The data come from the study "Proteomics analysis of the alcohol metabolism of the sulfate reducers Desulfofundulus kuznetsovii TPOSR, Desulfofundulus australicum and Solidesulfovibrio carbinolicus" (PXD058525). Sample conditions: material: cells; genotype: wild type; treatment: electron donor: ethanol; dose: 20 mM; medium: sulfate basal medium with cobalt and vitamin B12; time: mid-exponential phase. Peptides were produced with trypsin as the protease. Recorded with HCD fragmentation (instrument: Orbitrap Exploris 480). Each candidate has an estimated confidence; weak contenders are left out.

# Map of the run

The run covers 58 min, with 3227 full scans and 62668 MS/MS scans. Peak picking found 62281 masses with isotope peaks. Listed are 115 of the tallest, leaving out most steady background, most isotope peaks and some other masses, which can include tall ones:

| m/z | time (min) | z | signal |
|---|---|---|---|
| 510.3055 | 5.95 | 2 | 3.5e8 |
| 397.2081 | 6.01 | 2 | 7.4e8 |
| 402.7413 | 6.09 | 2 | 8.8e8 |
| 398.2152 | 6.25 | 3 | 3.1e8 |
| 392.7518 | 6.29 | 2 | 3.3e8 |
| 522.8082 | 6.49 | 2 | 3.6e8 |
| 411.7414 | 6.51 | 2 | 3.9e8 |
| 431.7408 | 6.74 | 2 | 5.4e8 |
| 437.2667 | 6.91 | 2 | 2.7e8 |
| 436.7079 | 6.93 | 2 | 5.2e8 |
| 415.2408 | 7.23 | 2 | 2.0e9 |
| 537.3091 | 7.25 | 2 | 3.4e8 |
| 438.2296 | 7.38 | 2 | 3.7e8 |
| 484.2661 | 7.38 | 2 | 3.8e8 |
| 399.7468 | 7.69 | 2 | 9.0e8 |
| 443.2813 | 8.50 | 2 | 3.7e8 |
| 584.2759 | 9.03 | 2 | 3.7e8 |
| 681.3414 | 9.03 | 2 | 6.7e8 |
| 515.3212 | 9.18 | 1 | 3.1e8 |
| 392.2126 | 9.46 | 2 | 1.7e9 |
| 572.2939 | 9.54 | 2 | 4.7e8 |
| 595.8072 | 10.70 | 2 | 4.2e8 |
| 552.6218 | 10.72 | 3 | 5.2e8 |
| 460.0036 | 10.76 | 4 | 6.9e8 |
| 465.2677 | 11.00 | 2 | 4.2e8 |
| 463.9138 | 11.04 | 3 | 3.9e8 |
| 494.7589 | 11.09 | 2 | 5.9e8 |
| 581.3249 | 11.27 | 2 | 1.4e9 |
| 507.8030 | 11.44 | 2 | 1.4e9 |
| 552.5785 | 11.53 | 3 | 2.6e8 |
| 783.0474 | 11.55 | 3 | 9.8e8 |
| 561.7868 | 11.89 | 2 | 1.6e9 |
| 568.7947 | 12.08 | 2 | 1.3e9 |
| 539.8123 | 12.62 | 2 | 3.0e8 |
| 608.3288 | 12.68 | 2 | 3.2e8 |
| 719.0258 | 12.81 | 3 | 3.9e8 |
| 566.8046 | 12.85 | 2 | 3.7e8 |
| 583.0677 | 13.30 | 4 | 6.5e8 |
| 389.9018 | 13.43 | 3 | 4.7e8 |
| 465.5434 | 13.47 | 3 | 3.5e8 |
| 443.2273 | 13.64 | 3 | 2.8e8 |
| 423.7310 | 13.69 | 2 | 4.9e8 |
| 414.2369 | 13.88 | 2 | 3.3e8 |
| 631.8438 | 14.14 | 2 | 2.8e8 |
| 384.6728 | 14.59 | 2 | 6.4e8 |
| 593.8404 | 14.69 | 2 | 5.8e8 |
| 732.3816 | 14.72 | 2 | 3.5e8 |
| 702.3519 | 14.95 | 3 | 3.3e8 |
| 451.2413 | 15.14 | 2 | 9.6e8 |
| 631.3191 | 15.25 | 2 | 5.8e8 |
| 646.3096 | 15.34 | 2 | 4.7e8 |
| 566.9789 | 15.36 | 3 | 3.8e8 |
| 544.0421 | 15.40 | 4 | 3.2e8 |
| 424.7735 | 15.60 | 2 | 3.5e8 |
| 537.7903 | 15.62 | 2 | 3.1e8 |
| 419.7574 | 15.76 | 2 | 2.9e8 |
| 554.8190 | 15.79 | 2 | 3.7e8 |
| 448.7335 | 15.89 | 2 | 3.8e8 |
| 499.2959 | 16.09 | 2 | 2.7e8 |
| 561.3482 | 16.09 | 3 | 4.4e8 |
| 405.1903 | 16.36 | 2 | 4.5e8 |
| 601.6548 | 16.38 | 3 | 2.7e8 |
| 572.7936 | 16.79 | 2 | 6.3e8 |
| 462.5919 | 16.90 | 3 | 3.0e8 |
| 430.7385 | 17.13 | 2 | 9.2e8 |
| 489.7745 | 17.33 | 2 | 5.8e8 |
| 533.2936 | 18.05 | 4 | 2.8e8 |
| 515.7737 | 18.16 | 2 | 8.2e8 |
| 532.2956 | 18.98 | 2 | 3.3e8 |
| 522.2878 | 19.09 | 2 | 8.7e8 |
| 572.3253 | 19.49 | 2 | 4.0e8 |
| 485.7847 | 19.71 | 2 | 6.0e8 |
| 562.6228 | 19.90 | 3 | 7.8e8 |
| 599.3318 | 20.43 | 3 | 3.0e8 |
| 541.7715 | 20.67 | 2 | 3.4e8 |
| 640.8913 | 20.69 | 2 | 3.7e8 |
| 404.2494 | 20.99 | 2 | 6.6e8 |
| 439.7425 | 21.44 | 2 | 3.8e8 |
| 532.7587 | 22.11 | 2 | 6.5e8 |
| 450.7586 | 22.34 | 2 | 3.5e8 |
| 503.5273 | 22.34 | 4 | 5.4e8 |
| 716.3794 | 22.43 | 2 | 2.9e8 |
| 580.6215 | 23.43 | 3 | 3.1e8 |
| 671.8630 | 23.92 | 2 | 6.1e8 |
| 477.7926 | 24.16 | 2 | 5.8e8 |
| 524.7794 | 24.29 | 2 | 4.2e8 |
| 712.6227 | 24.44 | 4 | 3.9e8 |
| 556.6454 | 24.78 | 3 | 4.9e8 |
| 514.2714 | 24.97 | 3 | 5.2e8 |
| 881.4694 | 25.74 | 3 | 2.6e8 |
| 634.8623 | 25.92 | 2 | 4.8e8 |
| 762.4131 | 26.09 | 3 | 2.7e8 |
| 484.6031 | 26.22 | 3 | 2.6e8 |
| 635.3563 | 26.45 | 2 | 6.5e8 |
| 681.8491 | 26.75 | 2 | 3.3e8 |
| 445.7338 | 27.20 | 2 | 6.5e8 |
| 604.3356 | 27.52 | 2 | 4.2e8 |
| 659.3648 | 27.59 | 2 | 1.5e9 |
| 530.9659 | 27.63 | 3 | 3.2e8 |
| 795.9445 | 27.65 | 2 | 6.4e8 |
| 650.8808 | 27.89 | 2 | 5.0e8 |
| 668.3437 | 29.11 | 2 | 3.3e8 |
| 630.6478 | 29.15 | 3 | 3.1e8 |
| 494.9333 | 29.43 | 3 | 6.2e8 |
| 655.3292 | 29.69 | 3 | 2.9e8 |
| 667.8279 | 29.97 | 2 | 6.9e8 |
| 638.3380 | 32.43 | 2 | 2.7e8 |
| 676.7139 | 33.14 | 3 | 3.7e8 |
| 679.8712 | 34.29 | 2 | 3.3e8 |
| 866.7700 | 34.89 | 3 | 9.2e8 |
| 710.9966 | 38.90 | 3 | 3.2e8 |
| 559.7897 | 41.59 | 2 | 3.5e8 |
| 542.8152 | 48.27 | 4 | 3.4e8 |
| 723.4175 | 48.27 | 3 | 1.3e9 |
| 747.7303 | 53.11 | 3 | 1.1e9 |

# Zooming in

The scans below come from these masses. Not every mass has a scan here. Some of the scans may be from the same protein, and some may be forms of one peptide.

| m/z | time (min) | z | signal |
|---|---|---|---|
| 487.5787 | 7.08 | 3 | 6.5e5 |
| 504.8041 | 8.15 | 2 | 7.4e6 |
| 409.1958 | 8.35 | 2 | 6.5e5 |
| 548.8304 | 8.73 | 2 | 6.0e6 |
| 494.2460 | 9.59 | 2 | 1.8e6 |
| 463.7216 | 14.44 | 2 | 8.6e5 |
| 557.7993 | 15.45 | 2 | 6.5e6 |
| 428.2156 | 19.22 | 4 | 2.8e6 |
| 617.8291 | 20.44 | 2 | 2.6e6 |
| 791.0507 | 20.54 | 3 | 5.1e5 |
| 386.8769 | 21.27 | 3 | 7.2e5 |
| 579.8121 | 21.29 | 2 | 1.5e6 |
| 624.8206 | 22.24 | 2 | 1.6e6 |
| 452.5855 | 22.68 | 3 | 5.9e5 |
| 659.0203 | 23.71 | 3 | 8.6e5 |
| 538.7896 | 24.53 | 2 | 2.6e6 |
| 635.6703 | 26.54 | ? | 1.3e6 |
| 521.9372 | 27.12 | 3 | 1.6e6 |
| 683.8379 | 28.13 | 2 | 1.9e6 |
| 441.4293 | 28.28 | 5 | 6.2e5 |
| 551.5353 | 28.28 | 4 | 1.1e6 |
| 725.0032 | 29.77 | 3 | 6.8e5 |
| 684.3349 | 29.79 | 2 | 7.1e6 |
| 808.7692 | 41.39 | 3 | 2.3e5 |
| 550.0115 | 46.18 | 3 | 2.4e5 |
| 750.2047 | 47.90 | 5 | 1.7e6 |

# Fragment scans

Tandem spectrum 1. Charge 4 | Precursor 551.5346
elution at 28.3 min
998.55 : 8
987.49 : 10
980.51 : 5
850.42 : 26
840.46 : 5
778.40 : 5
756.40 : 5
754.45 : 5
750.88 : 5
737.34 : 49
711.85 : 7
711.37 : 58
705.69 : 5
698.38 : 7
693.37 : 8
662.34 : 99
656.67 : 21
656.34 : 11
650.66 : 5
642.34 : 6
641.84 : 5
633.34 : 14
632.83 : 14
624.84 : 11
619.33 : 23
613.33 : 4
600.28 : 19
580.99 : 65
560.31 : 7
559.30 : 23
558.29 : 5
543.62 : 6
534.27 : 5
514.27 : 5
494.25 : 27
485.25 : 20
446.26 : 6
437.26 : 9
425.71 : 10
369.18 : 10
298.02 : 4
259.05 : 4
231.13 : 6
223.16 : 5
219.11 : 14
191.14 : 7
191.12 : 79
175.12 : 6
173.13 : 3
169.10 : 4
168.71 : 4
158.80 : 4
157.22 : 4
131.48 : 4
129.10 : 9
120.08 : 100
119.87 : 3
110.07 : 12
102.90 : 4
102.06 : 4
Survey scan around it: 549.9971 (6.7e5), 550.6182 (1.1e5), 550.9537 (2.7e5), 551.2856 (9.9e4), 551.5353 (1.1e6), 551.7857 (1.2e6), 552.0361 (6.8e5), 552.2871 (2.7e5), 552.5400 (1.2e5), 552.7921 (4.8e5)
Annotation: 175.12 = y1 +R, 485.25 = y3 +FY, 600.28 = y4 +D, 737.34 = y5 +H, 369.18 = y5++, 850.42 = y6 +I, 425.71 = y6++, 987.49 = y7 +H, 494.25 = y7++, 558.29 = y8++ +K, 580.99 = y13+++, 619.33 = y14+++ +D, 662.34 = y15+++ +E, 711.37 = y16+++ +F, 219.11 = b2 +AF, 191.12 = a2, 514.27 = int. EDLR, 102.06 = Imm-E, 110.07 = Imm-H, 120.08 = Imm-F
Ranking: {"AFEDLRELNKHIHDFYR": "firm, 99%"}

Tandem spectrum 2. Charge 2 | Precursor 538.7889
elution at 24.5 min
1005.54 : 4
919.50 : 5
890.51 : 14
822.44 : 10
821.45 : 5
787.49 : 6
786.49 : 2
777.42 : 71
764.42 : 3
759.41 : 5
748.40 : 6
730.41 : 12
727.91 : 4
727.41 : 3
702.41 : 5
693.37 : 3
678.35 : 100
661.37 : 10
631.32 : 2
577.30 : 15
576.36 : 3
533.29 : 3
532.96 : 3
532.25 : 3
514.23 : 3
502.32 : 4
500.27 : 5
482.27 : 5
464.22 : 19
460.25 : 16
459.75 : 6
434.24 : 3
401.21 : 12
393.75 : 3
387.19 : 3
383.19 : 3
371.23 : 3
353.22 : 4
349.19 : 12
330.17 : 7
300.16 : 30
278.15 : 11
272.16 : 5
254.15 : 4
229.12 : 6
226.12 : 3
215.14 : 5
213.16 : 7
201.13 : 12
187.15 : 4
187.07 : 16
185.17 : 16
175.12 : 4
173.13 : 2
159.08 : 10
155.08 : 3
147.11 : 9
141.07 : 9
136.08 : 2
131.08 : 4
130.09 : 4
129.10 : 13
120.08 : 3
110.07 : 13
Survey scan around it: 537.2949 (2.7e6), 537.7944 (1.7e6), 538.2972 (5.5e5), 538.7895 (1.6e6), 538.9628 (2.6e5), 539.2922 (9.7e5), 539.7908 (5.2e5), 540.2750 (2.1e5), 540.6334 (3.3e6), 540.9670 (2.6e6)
Annotation: 147.11 = y1 +K, 278.15 = y2 +M, 349.19 = y3 +A, 464.22 = y4 +D, 577.30 = y5 +I, 678.35 = y6 +T, 777.42 = y7 +V, 890.51 = y8 +I, 1005.54 = y9 +D, 187.07 = b2 +AD, 300.16 = b3 +I, 500.27 = b5 +VT, 129.10 = y1-H2O, 130.09 = y1-NH3, 759.41 = y7-H2O, 482.27 = b5-H2O, 159.08 = a2, 272.16 = a3, 173.13 = int. VT-CO, 185.17 = int. IV-CO, 187.15 = int. TI-CO, 201.13 = int. VT, 213.16 = int. IV, 215.14 = int. TI, 229.12 = int. DI, 330.17 = int. TID, 401.21 = int. TIDA
Ranking: {"ADIVTIDAMK": "firm, 99%"}

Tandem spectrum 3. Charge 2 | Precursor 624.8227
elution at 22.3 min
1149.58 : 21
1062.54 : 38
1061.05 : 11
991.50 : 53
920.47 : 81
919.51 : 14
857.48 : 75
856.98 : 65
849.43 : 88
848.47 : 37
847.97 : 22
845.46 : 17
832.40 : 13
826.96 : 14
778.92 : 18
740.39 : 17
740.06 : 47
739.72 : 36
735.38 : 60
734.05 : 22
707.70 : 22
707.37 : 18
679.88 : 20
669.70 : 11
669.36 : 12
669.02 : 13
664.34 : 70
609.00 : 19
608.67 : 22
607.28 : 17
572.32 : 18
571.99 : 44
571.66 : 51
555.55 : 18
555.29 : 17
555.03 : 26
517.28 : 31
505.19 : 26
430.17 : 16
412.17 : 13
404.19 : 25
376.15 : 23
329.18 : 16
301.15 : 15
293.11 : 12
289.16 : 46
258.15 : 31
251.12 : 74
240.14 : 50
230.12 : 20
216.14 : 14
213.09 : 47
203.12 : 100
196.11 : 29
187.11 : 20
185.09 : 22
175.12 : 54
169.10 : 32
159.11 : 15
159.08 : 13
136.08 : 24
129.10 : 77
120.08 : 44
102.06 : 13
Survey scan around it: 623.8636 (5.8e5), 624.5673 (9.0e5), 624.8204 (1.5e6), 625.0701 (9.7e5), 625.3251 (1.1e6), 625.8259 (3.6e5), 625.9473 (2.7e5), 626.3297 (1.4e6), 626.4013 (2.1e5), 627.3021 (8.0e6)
Annotation: 175.12 = y1 +R, 289.16 = y2 +N, 404.19 = y3 +D, 517.28 = y4 +L, 664.34 = y5 +F, 735.38 = y6 +A, 849.43 = y7 +N, 920.47 = y8 +A, 991.50 = y9 +A, 1062.54 = y10 +A, 1149.58 = y11 +S, 187.11 = b2 +VS, 258.15 = b3 +A, 329.18 = b4 +A, 845.46 = b9, 832.40 = y7-NH3, 169.10 = b2-H2O, 240.14 = b3-H2O, 159.11 = a2, 230.12 = int. SAA, 301.15 = int. SAAA, 120.08 = Imm-F
Ranking: {"VSAAANAFLDNR": "firm, 99%"}

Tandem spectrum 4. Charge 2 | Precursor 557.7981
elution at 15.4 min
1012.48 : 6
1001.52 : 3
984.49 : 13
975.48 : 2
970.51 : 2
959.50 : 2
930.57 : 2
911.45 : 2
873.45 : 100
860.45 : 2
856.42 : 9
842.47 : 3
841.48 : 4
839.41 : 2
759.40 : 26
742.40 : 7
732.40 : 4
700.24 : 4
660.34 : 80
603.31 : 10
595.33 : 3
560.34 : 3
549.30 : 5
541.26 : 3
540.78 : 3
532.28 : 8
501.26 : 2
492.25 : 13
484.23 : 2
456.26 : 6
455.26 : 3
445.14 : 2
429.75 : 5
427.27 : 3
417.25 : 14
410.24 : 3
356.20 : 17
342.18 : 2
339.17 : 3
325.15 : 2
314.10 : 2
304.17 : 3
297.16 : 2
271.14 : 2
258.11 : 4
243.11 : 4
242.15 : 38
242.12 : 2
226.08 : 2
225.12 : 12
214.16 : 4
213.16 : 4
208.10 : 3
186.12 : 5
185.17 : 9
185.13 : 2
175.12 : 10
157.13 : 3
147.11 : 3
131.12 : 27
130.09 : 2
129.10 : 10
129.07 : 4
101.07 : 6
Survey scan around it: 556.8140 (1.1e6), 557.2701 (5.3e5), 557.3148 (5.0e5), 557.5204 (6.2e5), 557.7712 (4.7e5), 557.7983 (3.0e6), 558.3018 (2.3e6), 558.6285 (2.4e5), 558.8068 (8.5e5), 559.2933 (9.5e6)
Annotation: 175.12 = y1 +R, 304.17 = y2 +E, 417.25 = y3 +I, 532.28 = y4 +D, 603.31 = y5 +A, 660.34 = y6 +G, 759.40 = y7 +V, 873.45 = y8 +N, 1001.52 = y9 +Q, 501.26 = y9++, 242.15 = b2 +LQ, 356.20 = b3 +N, 455.26 = b4 +V, 856.42 = y8-NH3, 984.49 = y9-NH3, 492.25 = y9-H2O++, 225.12 = b2-NH3, 339.17 = b3-NH3, 214.16 = a2, 427.27 = a4, 129.07 = int. GA, 243.11 = int. QN, 271.14 = int. NVG, 342.18 = int. QNV, 101.07 = Imm-Q
Ranking: {"LQNVGADIER": "firm, 99%"}

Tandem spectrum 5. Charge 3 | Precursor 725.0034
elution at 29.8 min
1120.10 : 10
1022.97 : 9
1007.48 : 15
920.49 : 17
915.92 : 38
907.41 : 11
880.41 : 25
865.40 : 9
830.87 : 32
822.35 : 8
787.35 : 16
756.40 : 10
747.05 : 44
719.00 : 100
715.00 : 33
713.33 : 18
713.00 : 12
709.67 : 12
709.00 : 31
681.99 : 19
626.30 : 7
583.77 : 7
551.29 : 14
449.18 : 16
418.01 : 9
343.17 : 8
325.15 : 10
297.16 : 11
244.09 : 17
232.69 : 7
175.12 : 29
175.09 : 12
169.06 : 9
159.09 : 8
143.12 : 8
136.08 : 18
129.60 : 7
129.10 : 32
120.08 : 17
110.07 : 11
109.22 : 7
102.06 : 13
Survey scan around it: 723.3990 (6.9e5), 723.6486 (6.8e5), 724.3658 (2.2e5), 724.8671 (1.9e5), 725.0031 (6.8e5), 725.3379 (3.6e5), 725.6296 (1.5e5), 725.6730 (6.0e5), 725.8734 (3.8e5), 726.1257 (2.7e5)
Annotation: no assignments
Ranking: no peptide assigned

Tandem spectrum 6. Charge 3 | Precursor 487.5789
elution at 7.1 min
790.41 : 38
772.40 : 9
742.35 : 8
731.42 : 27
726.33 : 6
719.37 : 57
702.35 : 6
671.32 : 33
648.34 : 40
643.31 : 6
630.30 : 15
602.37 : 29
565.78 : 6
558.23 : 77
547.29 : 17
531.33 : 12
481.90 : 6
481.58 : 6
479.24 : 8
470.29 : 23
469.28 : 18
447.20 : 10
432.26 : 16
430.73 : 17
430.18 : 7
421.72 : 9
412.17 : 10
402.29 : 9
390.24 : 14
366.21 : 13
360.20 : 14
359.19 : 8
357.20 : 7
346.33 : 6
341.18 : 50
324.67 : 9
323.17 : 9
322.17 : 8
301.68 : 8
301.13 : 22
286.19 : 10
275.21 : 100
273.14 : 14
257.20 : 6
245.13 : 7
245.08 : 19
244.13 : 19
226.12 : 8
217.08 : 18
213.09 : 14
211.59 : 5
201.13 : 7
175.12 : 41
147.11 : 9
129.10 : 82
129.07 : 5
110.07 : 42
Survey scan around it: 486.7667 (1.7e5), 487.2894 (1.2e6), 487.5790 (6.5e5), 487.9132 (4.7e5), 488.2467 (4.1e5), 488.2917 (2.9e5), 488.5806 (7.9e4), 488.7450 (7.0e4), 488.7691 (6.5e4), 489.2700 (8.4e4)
Annotation: 175.12 = y1 +R, 432.26 = y3 +KE, 547.29 = y4 +D, 648.34 = y5 +T, 324.67 = y5++, 719.37 = y6 +A, 790.41 = y7 +A, 301.13 = b2 +HY, 430.18 = b3 +E, 558.23 = b4 +Q, 671.32 = b5 +I, 742.35 = b6 +A, 702.35 = y6-NH3, 772.40 = y7-H2O, 412.17 = b3-H2O, 273.14 = a2, 481.58 = p-H2O+++, 481.90 = p-NH3+++, 217.08 = int. TD, 244.13 = int. DK, 110.07 = Imm-H
Ranking: {"HYEQIAATDKER": "firm, 99%"}

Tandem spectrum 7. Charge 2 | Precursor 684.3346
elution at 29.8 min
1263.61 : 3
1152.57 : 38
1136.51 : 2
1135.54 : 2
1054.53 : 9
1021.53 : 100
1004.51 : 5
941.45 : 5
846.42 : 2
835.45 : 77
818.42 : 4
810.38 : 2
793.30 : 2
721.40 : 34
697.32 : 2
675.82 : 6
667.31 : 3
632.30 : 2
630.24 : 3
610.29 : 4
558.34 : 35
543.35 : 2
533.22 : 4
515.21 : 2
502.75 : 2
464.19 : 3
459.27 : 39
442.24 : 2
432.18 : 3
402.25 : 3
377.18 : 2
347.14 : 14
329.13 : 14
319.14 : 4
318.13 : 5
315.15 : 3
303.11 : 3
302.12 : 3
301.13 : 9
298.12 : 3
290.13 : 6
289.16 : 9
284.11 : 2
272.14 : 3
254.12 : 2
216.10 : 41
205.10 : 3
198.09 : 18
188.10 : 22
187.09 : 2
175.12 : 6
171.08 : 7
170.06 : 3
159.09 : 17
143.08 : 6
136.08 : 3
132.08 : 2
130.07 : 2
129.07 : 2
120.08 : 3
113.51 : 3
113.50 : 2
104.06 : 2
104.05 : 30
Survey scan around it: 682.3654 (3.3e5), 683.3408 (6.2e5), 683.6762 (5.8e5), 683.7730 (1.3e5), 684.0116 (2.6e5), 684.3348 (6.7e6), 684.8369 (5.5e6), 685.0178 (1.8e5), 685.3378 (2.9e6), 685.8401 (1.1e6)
Annotation: 175.12 = y1 +R, 289.16 = y2 +N, 402.25 = y3 +I, 459.27 = y4 +G, 558.34 = y5 +V, 721.40 = y6 +Y, 835.45 = y7 +N, 1021.53 = y8 +W, 1152.57 = y9 +M, 216.10 = b2 +NT, 347.14 = b3 +M, 533.22 = b4 +W, 272.14 = y2-NH3, 442.24 = y4-NH3, 818.42 = y7-NH3, 1004.51 = y8-NH3, 502.75 = y8-NH3++, 1135.54 = y9-NH3, 198.09 = b2-H2O, 329.13 = b3-H2O, 515.21 = b4-H2O, 630.24 = b5-NH3, 793.30 = b6-NH3, 188.10 = a2, 319.14 = a3, 675.82 = p-NH3++, 290.13 = int. MW-CO, 318.13 = int. MW, 377.18 = int. NYV, 432.18 = int. MWN, 464.19 = int. WNY, 104.05 = Imm-M, 136.08 = Imm-Y, 159.09 = Imm-W
Ranking: {"NTMWNYVGINR": "firm, 99%"}

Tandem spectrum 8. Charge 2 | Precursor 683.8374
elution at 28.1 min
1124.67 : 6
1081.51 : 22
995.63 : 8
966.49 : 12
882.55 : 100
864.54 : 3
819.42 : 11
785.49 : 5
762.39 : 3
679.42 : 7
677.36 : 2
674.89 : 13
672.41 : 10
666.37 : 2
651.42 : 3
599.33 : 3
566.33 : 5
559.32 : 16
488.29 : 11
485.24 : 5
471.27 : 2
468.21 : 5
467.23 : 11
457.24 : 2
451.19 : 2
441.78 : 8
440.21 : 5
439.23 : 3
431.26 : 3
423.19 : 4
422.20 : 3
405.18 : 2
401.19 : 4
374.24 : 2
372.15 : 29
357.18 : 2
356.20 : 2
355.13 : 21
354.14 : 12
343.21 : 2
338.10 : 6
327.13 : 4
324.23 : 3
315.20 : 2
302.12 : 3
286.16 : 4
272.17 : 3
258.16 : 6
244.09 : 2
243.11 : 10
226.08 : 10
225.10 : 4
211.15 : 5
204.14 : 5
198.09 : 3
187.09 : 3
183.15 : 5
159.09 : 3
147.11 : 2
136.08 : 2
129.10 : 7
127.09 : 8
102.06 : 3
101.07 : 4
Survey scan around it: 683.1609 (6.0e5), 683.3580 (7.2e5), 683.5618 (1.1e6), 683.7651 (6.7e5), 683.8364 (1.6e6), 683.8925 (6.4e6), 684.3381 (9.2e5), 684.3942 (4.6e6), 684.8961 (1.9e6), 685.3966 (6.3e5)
Annotation: 272.17 = y2 +PR, 343.21 = y3 +A, 471.27 = y4 +Q, 599.33 = y5 +Q, 762.39 = y6 +Y, 819.42 = y7 +G, 966.49 = y8 +F, 1081.51 = y9 +D, 286.16 = b2 +VW, 401.19 = b3 +D, 258.16 = a2, 101.07 = Imm-Q, 136.08 = Imm-Y, 159.09 = Imm-W
Ranking: {"VWDFGYQQAPR": "firm, 99%"}
Further peaks fit a co-eluting peptide: QNEIPLIAGGGIGK/2 at m/z 683.89, with 147.11 = y1, 204.14 = y2, 243.11 = b2, 372.15 = b3, 374.24 = y4, 431.26 = y5, 485.24 = b4, 488.29 = y6, 559.32 = y7, 672.41 = y8, 785.49 = y9, 882.55 = y10, 995.63 = y11, 1124.67 = y12

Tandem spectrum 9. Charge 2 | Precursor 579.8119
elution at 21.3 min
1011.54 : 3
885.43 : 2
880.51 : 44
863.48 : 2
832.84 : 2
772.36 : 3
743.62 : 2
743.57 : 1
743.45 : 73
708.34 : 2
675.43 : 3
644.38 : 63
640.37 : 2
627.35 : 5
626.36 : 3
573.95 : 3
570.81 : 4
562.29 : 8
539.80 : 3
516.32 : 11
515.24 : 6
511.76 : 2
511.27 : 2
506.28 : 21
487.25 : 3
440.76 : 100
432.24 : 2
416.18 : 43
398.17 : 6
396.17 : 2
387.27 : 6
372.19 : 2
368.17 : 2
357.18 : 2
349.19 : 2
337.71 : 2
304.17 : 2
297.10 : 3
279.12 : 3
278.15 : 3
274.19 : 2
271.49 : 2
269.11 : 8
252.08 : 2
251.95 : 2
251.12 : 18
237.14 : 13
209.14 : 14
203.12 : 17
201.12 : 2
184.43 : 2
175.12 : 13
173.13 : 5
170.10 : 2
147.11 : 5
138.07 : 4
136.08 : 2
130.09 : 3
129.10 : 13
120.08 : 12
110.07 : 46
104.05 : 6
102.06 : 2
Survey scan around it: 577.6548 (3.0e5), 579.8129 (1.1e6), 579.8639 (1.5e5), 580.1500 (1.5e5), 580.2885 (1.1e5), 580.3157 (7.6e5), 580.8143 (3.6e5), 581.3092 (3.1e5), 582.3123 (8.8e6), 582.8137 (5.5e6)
Annotation: 175.12 = y1 +R, 274.19 = y2 +V, 387.27 = y3 +L, 516.32 = y4 +E, 644.38 = y5 +Q, 743.45 = y6 +V, 880.51 = y7 +H, 440.76 = y7++, 1011.54 = y8 +M, 506.28 = y8++, 279.12 = b2 +FM, 416.18 = b3 +H, 515.24 = b4 +V, 885.43 = b7 +QEL, 626.36 = y5-H2O, 627.35 = y5-NH3, 863.48 = y7-NH3, 432.24 = y7-NH3++, 398.17 = b3-H2O, 251.12 = a2, 487.25 = a4, 570.81 = p-H2O++, 209.14 = int. HV-CO, 237.14 = int. HV, 269.11 = int. MH, 357.18 = int. VQE, 368.17 = int. MHV, 102.06 = Imm-E, 104.05 = Imm-M, 110.07 = Imm-H, 120.08 = Imm-F
Ranking: {"FMHVQELVR": "firm, 99%"}

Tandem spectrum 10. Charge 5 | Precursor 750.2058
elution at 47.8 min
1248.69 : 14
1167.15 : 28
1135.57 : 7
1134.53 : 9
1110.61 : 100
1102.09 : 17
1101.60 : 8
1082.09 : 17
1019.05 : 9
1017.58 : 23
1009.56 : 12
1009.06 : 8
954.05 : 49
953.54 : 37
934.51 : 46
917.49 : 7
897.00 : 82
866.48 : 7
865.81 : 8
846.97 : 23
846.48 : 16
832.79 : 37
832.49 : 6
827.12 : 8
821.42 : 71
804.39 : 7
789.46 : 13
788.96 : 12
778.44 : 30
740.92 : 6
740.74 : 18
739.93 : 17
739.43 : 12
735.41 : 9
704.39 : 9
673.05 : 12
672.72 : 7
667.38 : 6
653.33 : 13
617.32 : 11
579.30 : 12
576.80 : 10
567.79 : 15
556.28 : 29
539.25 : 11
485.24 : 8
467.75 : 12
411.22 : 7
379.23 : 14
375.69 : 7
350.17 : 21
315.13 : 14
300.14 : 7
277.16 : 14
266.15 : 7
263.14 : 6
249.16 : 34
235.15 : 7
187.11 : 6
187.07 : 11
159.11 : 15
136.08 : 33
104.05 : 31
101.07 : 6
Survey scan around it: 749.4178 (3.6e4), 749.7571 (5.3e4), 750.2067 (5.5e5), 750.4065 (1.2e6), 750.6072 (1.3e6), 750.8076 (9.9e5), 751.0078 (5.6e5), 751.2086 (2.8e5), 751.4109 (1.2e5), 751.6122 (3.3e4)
Annotation: no assignments
Ranking: no peptide assigned

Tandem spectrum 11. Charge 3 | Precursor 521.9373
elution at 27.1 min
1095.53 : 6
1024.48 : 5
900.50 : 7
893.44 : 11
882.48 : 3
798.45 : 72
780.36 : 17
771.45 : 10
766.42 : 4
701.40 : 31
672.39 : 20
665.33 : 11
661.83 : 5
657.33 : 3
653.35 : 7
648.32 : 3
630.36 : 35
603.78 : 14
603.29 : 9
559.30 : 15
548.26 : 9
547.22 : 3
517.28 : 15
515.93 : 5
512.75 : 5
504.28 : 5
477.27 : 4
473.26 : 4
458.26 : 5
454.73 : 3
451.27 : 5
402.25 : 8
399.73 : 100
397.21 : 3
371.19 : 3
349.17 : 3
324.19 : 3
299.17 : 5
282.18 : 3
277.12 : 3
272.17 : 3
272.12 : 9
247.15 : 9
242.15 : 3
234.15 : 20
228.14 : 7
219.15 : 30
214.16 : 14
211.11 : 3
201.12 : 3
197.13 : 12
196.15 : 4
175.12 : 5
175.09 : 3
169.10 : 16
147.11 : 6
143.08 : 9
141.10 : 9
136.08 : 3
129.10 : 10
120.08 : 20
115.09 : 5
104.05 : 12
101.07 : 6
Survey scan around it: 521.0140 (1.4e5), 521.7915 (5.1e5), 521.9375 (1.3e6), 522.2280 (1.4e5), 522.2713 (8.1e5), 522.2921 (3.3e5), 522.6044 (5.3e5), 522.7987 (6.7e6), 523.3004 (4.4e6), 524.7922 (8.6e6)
Annotation: 147.11 = y1 +K, 234.15 = y2 +S, 349.17 = y3 +D, 175.09 = y3++, 477.27 = y4 +K, 665.33 = y6 +GM, 780.36 = y7 +D, 893.44 = y8 +L, 1024.48 = y9 +M, 512.75 = y9++, 1095.53 = y10 +A, 548.26 = y10++, 661.83 = y12++ +VQ, 242.15 = b2 +QI, 129.10 = y1-H2O, 603.29 = y11-H2O++, 603.78 = y11-NH3++, 324.19 = b3-NH3, 451.27 = b4-H2O, 653.35 = b6-H2O, 101.07 = a1, 214.16 = a2, 515.93 = p-H2O+++, 299.17 = int. VQA, 104.05 = Imm-M
Ranking: {"QIVQAMLDGMKDSK": "firm, 99%"}
Further peaks fit a co-eluting peptide: AAEVLTWPR/2 at m/z 521.79, with 143.08 = b2, 175.12 = y1, 272.12 = b3, 272.17 = y2, 371.19 = b4, 458.26 = y3, 559.30 = y4, 672.39 = y5, 771.45 = y6, 900.50 = y7

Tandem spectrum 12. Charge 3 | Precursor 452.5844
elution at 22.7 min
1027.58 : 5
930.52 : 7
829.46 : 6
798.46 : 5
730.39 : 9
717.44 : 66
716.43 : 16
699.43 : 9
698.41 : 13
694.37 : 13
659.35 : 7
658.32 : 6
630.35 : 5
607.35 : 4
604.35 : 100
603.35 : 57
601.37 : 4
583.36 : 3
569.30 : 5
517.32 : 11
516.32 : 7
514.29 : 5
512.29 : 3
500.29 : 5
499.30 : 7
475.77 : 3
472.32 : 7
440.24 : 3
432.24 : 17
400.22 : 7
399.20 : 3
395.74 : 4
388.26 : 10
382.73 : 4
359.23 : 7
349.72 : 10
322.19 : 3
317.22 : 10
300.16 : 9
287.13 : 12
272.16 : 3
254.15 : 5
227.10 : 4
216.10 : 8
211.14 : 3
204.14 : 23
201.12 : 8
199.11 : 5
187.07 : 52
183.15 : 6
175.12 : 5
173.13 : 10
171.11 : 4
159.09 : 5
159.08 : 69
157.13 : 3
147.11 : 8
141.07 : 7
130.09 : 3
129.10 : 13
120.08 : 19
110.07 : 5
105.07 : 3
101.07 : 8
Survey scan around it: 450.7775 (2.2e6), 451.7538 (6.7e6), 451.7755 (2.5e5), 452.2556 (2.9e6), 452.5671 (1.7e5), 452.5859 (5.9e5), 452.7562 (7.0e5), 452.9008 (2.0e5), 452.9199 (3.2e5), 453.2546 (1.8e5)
Annotation: 147.11 = y1 +K, 399.20 = y3 +HD, 512.29 = y4 +L, 659.35 = y5 +F, 730.39 = y6 +A, 829.46 = y7 +V, 930.52 = y8 +T, 1027.58 = y9 +P, 514.29 = y9++, 201.12 = b2 +LS, 129.10 = y1-H2O, 130.09 = y1-NH3, 569.30 = y10-H2O++, 173.13 = a2, 101.07 = Imm-Q, 110.07 = Imm-H, 120.08 = Imm-F
Ranking: {"LSQPTVAFLHDK": "good, 90%"}
Further peaks fit a co-eluting peptide: DALSQALGK/2 at m/z 451.75, with 187.07 = b2, 204.14 = y2, 300.16 = b3, 317.22 = y3, 388.26 = y4, 516.32 = y5, 603.35 = y6

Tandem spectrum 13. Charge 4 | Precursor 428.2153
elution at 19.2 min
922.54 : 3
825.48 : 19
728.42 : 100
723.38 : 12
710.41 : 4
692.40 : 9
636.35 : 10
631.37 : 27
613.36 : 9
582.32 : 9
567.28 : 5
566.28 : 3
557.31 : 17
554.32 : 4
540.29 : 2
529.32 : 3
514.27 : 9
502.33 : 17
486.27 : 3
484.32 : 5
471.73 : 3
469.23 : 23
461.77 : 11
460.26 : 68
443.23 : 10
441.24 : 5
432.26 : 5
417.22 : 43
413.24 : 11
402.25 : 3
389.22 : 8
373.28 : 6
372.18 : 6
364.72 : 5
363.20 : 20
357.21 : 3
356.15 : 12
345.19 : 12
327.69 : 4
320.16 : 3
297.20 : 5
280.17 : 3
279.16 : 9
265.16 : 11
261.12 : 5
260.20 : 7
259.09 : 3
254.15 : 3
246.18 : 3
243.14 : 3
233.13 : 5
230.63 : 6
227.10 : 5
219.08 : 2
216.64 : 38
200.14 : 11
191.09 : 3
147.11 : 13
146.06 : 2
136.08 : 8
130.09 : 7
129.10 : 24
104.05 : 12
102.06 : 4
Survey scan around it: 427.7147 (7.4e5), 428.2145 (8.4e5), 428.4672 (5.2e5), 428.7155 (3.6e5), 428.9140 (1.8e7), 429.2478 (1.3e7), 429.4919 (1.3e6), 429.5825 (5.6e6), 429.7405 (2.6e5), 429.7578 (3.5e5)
Annotation: 147.11 = y1 +K, 246.18 = y2 +V, 567.28 = b9++, 129.10 = y1-H2O, 130.09 = y1-NH3, 357.21 = y3-H2O, 102.06 = Imm-E, 104.05 = Imm-M, 136.08 = Imm-Y
Ranking: {"VYHLDRGYEAMEVK": "tentative, 60%", "something unlisted": "tentative, 40%"}
Further peaks fit a co-eluting peptide: AKYPPPEELIK/3 at m/z 428.91, with 200.14 = b2, 260.20 = y2, 363.20 = b3, 373.28 = y3, 460.26 = b4, 502.33 = y4, 557.31 = b5, 631.37 = y5, 728.42 = y6, 825.48 = y7

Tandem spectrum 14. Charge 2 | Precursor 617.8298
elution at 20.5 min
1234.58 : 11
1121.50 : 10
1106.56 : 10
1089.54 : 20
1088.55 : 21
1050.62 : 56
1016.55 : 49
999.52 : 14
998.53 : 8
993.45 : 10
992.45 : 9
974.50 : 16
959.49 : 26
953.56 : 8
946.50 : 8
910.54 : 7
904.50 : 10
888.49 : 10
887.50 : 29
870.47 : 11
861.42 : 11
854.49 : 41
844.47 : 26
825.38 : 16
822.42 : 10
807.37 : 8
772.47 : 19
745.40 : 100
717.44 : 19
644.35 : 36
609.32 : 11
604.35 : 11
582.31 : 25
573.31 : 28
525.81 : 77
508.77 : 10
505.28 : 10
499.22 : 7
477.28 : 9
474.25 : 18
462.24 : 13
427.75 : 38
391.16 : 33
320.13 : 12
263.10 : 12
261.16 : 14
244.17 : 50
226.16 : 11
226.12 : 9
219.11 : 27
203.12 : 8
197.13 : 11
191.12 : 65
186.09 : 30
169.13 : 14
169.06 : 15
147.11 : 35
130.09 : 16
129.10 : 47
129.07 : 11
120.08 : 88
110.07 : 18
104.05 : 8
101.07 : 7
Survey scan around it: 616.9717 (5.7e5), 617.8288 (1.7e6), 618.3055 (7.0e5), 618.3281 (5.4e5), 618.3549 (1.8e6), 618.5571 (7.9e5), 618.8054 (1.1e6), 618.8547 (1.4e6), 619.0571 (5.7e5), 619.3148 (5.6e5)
Annotation: 147.11 = y1 +K, 261.16 = y2 +N, 772.47 = y6, 887.50 = y7 +D, 1016.55 = y8 +E, 508.77 = y8++, 582.31 = y9++ +F, 219.11 = b2 +AF, 861.42 = b7, 974.50 = b8 +L, 1088.55 = b9 +N, 129.10 = y1-H2O, 130.09 = y1-NH3, 870.47 = y7-NH3, 998.53 = y8-H2O, 999.52 = y8-NH3, 191.12 = a2, 946.50 = a8, 120.08 = Imm-F
Ranking: {"AFEDLRELNK": "firm, 99%"}
Further peaks fit a co-eluting peptide: AGFDVTAVQNGR/2 at m/z 617.82, with 129.07 = b2, 391.16 = b4, 474.25 = y4, 573.31 = y5, 644.35 = y6, 745.40 = y7, 844.47 = y8, 959.49 = y9, 1106.56 = y10

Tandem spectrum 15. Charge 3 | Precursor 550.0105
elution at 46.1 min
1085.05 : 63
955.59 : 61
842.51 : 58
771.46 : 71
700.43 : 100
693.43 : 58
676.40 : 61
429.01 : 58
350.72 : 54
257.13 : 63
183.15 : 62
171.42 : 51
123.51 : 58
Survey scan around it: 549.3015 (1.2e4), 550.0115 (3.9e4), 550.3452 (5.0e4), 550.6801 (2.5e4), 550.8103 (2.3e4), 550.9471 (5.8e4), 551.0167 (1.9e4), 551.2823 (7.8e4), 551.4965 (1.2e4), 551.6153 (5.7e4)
Annotation: 700.43 = y6, 350.72 = y6++, 771.46 = y7 +A, 842.51 = y8 +A, 955.59 = y9 +L, 257.13 = b3 +NAA, 693.43 = b7, 676.40 = b7-NH3
Ranking: {"NAALPILLAAPLLTEK": "good, 90%"}

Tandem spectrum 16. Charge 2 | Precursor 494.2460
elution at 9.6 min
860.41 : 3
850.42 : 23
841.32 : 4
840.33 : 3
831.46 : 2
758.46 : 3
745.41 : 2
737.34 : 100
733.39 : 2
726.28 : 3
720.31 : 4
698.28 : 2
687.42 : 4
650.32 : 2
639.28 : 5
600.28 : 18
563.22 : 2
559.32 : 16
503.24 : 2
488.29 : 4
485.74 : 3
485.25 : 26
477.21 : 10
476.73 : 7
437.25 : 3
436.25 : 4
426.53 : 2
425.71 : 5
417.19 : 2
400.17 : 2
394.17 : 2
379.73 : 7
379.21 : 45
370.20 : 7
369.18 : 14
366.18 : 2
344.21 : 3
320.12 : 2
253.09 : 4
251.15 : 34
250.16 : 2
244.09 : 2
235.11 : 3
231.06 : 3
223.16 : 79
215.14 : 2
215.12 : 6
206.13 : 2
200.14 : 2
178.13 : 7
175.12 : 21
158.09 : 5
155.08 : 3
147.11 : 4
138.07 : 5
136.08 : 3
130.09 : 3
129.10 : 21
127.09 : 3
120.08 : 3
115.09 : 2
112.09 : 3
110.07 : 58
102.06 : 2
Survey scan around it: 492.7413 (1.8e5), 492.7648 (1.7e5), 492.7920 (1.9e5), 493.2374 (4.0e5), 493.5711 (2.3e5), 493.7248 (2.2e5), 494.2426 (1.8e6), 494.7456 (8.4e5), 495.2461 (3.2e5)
Relative to scan 1, the neutral mass is about 1215.63 Da lighter. Recurring here: that scan's y1, y3, y4, y5, y5++, y6 and y6++.
Annotation: 175.12 = y1 +R, 485.25 = y3 +FY, 600.28 = y4 +D, 737.34 = y5 +H, 369.18 = y5++, 850.42 = y6 +I, 425.71 = y6++, 251.15 = b2 +HI, 503.24 = b4 +HD, 158.09 = y1-NH3, 720.31 = y5-NH3, 370.20 = b3-H2O, 223.16 = a2, 485.74 = p-NH3++, 253.09 = int. HD, 366.18 = int. IHD, 400.17 = int. HDF, 110.07 = Imm-H, 112.09 = Imm-R-NH3, 120.08 = Imm-F, 136.08 = Imm-Y
Ranking: {"HIHDFYR": "firm, 99%"}

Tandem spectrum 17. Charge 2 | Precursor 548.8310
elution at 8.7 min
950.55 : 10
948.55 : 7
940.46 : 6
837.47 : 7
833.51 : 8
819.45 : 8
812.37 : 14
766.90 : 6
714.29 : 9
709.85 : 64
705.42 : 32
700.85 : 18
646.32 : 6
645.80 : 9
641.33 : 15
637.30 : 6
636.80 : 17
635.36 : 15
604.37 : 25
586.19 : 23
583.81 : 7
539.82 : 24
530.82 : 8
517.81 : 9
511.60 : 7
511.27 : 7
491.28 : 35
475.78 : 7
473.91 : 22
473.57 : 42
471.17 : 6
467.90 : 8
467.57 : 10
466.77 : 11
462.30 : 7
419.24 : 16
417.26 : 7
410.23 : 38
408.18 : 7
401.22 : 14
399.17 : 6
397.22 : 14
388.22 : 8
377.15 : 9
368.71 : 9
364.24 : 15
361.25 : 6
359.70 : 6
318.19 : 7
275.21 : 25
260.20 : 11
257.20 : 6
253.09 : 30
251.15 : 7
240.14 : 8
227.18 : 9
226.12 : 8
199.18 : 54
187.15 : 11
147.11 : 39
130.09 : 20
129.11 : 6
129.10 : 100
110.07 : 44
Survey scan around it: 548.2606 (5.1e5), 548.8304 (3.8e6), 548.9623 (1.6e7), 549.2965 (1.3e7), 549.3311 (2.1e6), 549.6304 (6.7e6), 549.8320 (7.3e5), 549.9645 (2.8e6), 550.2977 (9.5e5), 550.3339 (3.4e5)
Annotation: 147.11 = y1 +K, 260.20 = y2 +L, 361.25 = y3 +T, 462.30 = y4 +T, 635.36 = b5, 318.19 = b5++, 368.71 = b6++ +T, 837.47 = b7 +T, 419.24 = b7++, 950.55 = b8 +L, 475.78 = b8++, 129.10 = y1-H2O, 130.09 = y1-NH3, 359.70 = b6-H2O++, 819.45 = b7-H2O, 410.23 = b7-H2O++, 466.77 = b8-H2O++, 539.82 = p-H2O++, 110.07 = Imm-H, 129.11 = Imm-R
Ranking: {"LRDIHTTLK": "good, 95%"}
Further peaks fit a co-eluting peptide: LIHDSMDKTISEKK/3 at m/z 548.96, with 227.18 = b2, 275.21 = y2, 364.24 = b3, 491.28 = y4, 604.37 = y5, 705.42 = y6, 812.37 = b7, 833.51 = y7, 948.55 = y8

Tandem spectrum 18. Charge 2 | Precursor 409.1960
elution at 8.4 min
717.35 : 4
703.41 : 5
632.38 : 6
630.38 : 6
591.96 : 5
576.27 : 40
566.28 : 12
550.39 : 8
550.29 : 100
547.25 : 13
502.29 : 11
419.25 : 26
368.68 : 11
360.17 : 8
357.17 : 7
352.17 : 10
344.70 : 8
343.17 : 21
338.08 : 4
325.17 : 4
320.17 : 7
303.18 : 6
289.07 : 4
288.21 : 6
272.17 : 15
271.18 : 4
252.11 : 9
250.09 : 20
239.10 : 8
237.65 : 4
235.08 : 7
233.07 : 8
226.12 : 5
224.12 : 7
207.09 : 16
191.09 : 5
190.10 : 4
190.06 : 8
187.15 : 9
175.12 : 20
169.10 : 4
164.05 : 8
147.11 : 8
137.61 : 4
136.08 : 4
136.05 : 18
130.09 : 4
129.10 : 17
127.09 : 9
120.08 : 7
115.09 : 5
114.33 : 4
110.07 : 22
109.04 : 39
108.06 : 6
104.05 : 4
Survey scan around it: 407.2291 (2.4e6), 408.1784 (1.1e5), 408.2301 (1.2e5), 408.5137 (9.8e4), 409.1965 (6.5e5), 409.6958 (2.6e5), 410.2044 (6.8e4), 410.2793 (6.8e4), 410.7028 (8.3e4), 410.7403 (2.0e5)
Annotation: no assignments
Ranking: none found

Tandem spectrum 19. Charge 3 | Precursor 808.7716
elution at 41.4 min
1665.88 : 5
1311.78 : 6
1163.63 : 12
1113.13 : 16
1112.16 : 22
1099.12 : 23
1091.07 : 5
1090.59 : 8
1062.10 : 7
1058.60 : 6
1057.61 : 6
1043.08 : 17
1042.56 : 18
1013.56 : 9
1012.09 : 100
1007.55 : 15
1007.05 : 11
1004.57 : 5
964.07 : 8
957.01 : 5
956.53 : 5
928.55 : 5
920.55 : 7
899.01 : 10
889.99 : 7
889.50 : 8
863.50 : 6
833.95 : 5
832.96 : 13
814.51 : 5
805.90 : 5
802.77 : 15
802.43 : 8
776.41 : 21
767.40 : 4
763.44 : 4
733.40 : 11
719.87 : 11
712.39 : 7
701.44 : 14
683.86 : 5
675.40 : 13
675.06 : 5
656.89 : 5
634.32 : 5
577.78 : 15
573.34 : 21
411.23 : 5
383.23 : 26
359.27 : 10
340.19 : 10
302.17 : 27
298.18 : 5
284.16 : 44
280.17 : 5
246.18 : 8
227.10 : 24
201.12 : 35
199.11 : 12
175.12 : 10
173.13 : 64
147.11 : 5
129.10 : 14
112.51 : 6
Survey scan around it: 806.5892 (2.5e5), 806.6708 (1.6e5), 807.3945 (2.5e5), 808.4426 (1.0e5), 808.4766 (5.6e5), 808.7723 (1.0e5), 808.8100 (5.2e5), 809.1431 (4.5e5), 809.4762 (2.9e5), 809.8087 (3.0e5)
Annotation: no assignments
Ranking: no reliable match

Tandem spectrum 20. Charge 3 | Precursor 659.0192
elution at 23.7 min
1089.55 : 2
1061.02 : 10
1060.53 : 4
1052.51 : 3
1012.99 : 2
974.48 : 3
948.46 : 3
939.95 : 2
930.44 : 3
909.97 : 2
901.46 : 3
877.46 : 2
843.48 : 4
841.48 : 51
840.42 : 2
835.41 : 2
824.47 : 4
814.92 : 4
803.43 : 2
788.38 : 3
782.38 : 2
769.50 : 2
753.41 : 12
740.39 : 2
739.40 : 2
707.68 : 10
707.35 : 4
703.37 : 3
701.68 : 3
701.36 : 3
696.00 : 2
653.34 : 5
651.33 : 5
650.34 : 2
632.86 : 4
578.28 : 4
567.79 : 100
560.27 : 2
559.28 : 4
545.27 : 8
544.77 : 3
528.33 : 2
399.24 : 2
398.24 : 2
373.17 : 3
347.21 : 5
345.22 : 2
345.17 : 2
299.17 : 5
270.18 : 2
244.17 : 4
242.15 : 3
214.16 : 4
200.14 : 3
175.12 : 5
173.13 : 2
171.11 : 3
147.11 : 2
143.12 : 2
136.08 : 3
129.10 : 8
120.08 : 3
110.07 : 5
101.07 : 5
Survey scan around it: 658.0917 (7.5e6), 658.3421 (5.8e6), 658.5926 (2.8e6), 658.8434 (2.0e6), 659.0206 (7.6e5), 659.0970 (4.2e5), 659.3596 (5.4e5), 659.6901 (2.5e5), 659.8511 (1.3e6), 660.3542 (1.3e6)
Annotation: 175.12 = y1 +R, 347.21 = y3 +TA, 567.79 = y10++, 909.97 = y16++, 399.24 = b3 +RLE, 841.48 = b7, 814.92 = b14++, 835.41 = y7-NH3, 559.28 = y10-NH3++, 901.46 = y16-NH3++, 824.47 = b7-NH3, 653.34 = p-NH3+++, 101.07 = Imm-Q, 136.08 = Imm-Y
Ranking: {"RLELLTDPGQAYRDTAR": "fair, 65%", "something unlisted": "speculative, 35%"}

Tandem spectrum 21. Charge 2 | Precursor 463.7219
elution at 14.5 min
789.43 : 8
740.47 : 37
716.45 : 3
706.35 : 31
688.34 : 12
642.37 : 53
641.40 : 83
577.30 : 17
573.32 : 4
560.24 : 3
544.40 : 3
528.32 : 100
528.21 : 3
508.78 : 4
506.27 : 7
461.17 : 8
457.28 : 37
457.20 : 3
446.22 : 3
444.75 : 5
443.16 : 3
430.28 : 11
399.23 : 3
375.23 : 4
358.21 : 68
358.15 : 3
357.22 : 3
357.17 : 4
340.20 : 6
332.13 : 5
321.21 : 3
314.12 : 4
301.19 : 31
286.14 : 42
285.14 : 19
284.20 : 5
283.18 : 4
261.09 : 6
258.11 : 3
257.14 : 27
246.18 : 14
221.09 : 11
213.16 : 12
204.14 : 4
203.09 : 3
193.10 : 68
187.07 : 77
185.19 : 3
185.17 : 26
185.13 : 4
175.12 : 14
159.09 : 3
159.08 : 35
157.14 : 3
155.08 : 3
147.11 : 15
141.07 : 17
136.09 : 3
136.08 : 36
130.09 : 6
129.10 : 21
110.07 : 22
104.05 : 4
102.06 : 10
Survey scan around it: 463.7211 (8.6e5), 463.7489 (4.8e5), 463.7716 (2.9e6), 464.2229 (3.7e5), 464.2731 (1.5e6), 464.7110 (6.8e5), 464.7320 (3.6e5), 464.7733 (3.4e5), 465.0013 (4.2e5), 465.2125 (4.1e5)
Annotation: 147.11 = y1 +K, 246.18 = y2 +V, 375.23 = y3 +E, 506.27 = y4 +M, 577.30 = y5 +A, 706.35 = y6 +E, 221.09 = b2 +GY, 129.10 = y1-H2O, 130.09 = y1-NH3, 688.34 = y6-H2O, 332.13 = b3-H2O, 193.10 = a2, 461.17 = int. EAME, 102.06 = Imm-E, 104.05 = Imm-M, 136.08 = Imm-Y
Ranking: {"GYEAMEVK": "firm, 99%"}
Further peaks fit a co-eluting peptide: GEVIAVGPGK/2 at m/z 463.77, with 187.07 = b2, 204.14 = y2, 286.14 = b3, 301.19 = y3, 358.21 = y4, 399.23 = b4, 457.28 = y5, 528.32 = y6, 641.40 = y7, 740.47 = y8

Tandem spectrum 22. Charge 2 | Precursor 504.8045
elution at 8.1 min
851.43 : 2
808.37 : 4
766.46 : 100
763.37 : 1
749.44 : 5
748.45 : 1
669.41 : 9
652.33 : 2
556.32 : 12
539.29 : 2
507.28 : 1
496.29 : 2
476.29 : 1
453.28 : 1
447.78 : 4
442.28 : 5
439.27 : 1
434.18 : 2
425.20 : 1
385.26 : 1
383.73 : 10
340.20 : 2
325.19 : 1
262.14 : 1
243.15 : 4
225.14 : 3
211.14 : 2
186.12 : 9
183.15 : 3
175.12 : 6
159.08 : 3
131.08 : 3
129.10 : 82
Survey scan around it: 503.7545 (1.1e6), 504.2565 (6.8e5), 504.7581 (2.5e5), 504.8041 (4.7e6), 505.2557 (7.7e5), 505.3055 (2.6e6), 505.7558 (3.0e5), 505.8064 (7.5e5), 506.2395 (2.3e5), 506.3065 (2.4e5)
Annotation: 175.12 = y1 +R, 385.26 = y3 +PI, 442.28 = y4 +G, 556.32 = y5 +N, 669.41 = y6 +L, 766.46 = y7 +P, 383.73 = y7++, 447.78 = y8++ +K, 476.29 = y9++ +G, 243.15 = b3 +GGK, 340.20 = b4 +P, 453.28 = b5 +L, 539.29 = y5-NH3, 749.44 = y7-NH3, 439.27 = y8-NH3++, 225.14 = b3-H2O, 496.29 = p-NH3++, 183.15 = int. PL-CO, 186.12 = int. GK, 211.14 = int. PL, 325.19 = int. PLN
Ranking: {"GGKPLNGPIR": "firm, 99%"}

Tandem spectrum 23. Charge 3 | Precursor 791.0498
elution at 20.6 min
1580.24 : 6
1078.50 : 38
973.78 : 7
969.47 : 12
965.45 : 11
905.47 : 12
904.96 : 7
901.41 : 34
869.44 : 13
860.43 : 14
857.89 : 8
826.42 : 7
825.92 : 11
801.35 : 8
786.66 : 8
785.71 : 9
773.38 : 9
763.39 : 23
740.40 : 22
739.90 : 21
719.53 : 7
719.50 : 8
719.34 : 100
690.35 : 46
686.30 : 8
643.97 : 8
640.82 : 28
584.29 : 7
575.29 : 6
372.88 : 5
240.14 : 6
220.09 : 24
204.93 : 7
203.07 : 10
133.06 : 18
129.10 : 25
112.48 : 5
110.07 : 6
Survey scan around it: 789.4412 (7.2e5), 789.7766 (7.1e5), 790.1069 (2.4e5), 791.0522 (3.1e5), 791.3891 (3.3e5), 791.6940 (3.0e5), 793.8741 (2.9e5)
Annotation: 133.06 = y1 +N, 220.09 = y2 +S, 763.39 = b7, 860.43 = b8 +P, 584.29 = b11++ +GSY, 640.82 = b12++ +L, 690.35 = b13++ +V, 739.90 = b14++ +V, 825.92 = b16++ +GD, 869.44 = b17++ +S, 904.96 = b18++ +A, 203.07 = y2-NH3, 575.29 = b11-H2O++, 110.07 = Imm-H, 740.40 = b14++ iso1, 905.47 = b18++ iso1
Ranking: {"DRAPVSHPGSYLVVGDSAQGSASN": "good, 90%"}

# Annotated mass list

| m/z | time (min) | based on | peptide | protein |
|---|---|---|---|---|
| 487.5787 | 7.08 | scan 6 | HYEQIAATDKER | YkuD domain-containing protein (A0A4P6HML1) |
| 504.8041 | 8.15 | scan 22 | GGKPLNGPIR | murA |
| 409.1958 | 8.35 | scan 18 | unknown | - |
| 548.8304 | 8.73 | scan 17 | LRDIHTTLK | murA |
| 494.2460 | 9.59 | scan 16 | HIHDFYR | nadB |
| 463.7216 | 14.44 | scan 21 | GYEAMEVK | murA |
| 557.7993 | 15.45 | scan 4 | LQNVGADIER | murA |
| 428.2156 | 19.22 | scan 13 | VYHLDRGYEAMEVK (uncertain) | murA, if the peptide is right |
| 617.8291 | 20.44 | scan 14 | AFEDLRELNK | nadB |
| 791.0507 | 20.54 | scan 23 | DRAPVSHPGSYLVVGDSAQGSASN | YkuD domain-containing protein (A0A4P6HML1) |
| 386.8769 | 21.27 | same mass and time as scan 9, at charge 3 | FMHVQELVR | murA |
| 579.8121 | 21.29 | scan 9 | FMHVQELVR | murA |
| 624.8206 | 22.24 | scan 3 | VSAAANAFLDNR | YkuD domain-containing protein (A0A4P6HML1) |
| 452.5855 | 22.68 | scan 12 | LSQPTVAFLHDK | Choline transporter (A0A4P6HMV8) |
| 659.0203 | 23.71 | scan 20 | RLELLTDPGQAYRDTAR (uncertain) | YkuD domain-containing protein (A0A4P6HML1), if the peptide is right |
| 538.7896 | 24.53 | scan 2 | ADIVTIDAMK | Choline transporter (A0A4P6HMV8) |
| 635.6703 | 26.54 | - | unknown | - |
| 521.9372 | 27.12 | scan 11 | QIVQAMLDGMKDSK | Choline transporter (A0A4P6HMV8) |
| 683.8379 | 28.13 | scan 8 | VWDFGYQQAPR | YkuD domain-containing protein (A0A4P6HML1) |
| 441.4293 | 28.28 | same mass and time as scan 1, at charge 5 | AFEDLRELNKHIHDFYR | nadB |
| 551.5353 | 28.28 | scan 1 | AFEDLRELNKHIHDFYR | nadB |
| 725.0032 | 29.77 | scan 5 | unknown | - |
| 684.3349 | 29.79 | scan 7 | NTMWNYVGINR | nadB |
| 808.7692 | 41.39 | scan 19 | unknown | - |
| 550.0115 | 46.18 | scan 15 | NAALPILLAAPLLTEK | murA |
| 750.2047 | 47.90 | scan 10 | unknown | - |

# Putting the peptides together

- Scans 1, 7, 14 and 16: 4 peptides of L-aspartate oxidase (nadB, A0A4P6HL14, Solidesulfovibrio carbinolicus). These scans cover residues 453-463 and 471-487 of its 526 residues.
- Scans 2, 11 and 12: 3 peptides of Choline transporter (C3Y92_14645, A0A4P6HMV8, Solidesulfovibrio carbinolicus). These scans cover residues 43-52, 57-68 and 479-492 of its 585 residues.
- Scans 3, 6, 8 and 23: 4 peptides of YkuD domain-containing protein (C3Y92_08190, A0A4P6HML1, Solidesulfovibrio carbinolicus). These scans cover residues 244-254, 292-303, 309-320 and 328-351 of its 351 residues. Scan 20 may belong here too.
- Scans 4, 9, 15, 17, 21 and 22: 6 peptides of UDP-N-acetylglucosamine 1-carboxyvinyltransferase (murA, A0A4P6HJN1, Solidesulfovibrio carbinolicus). These scans cover residues 8-17, 23-38, 47-55, 331-339 and 397-414 of its 416 residues. Scan 13 may belong here too.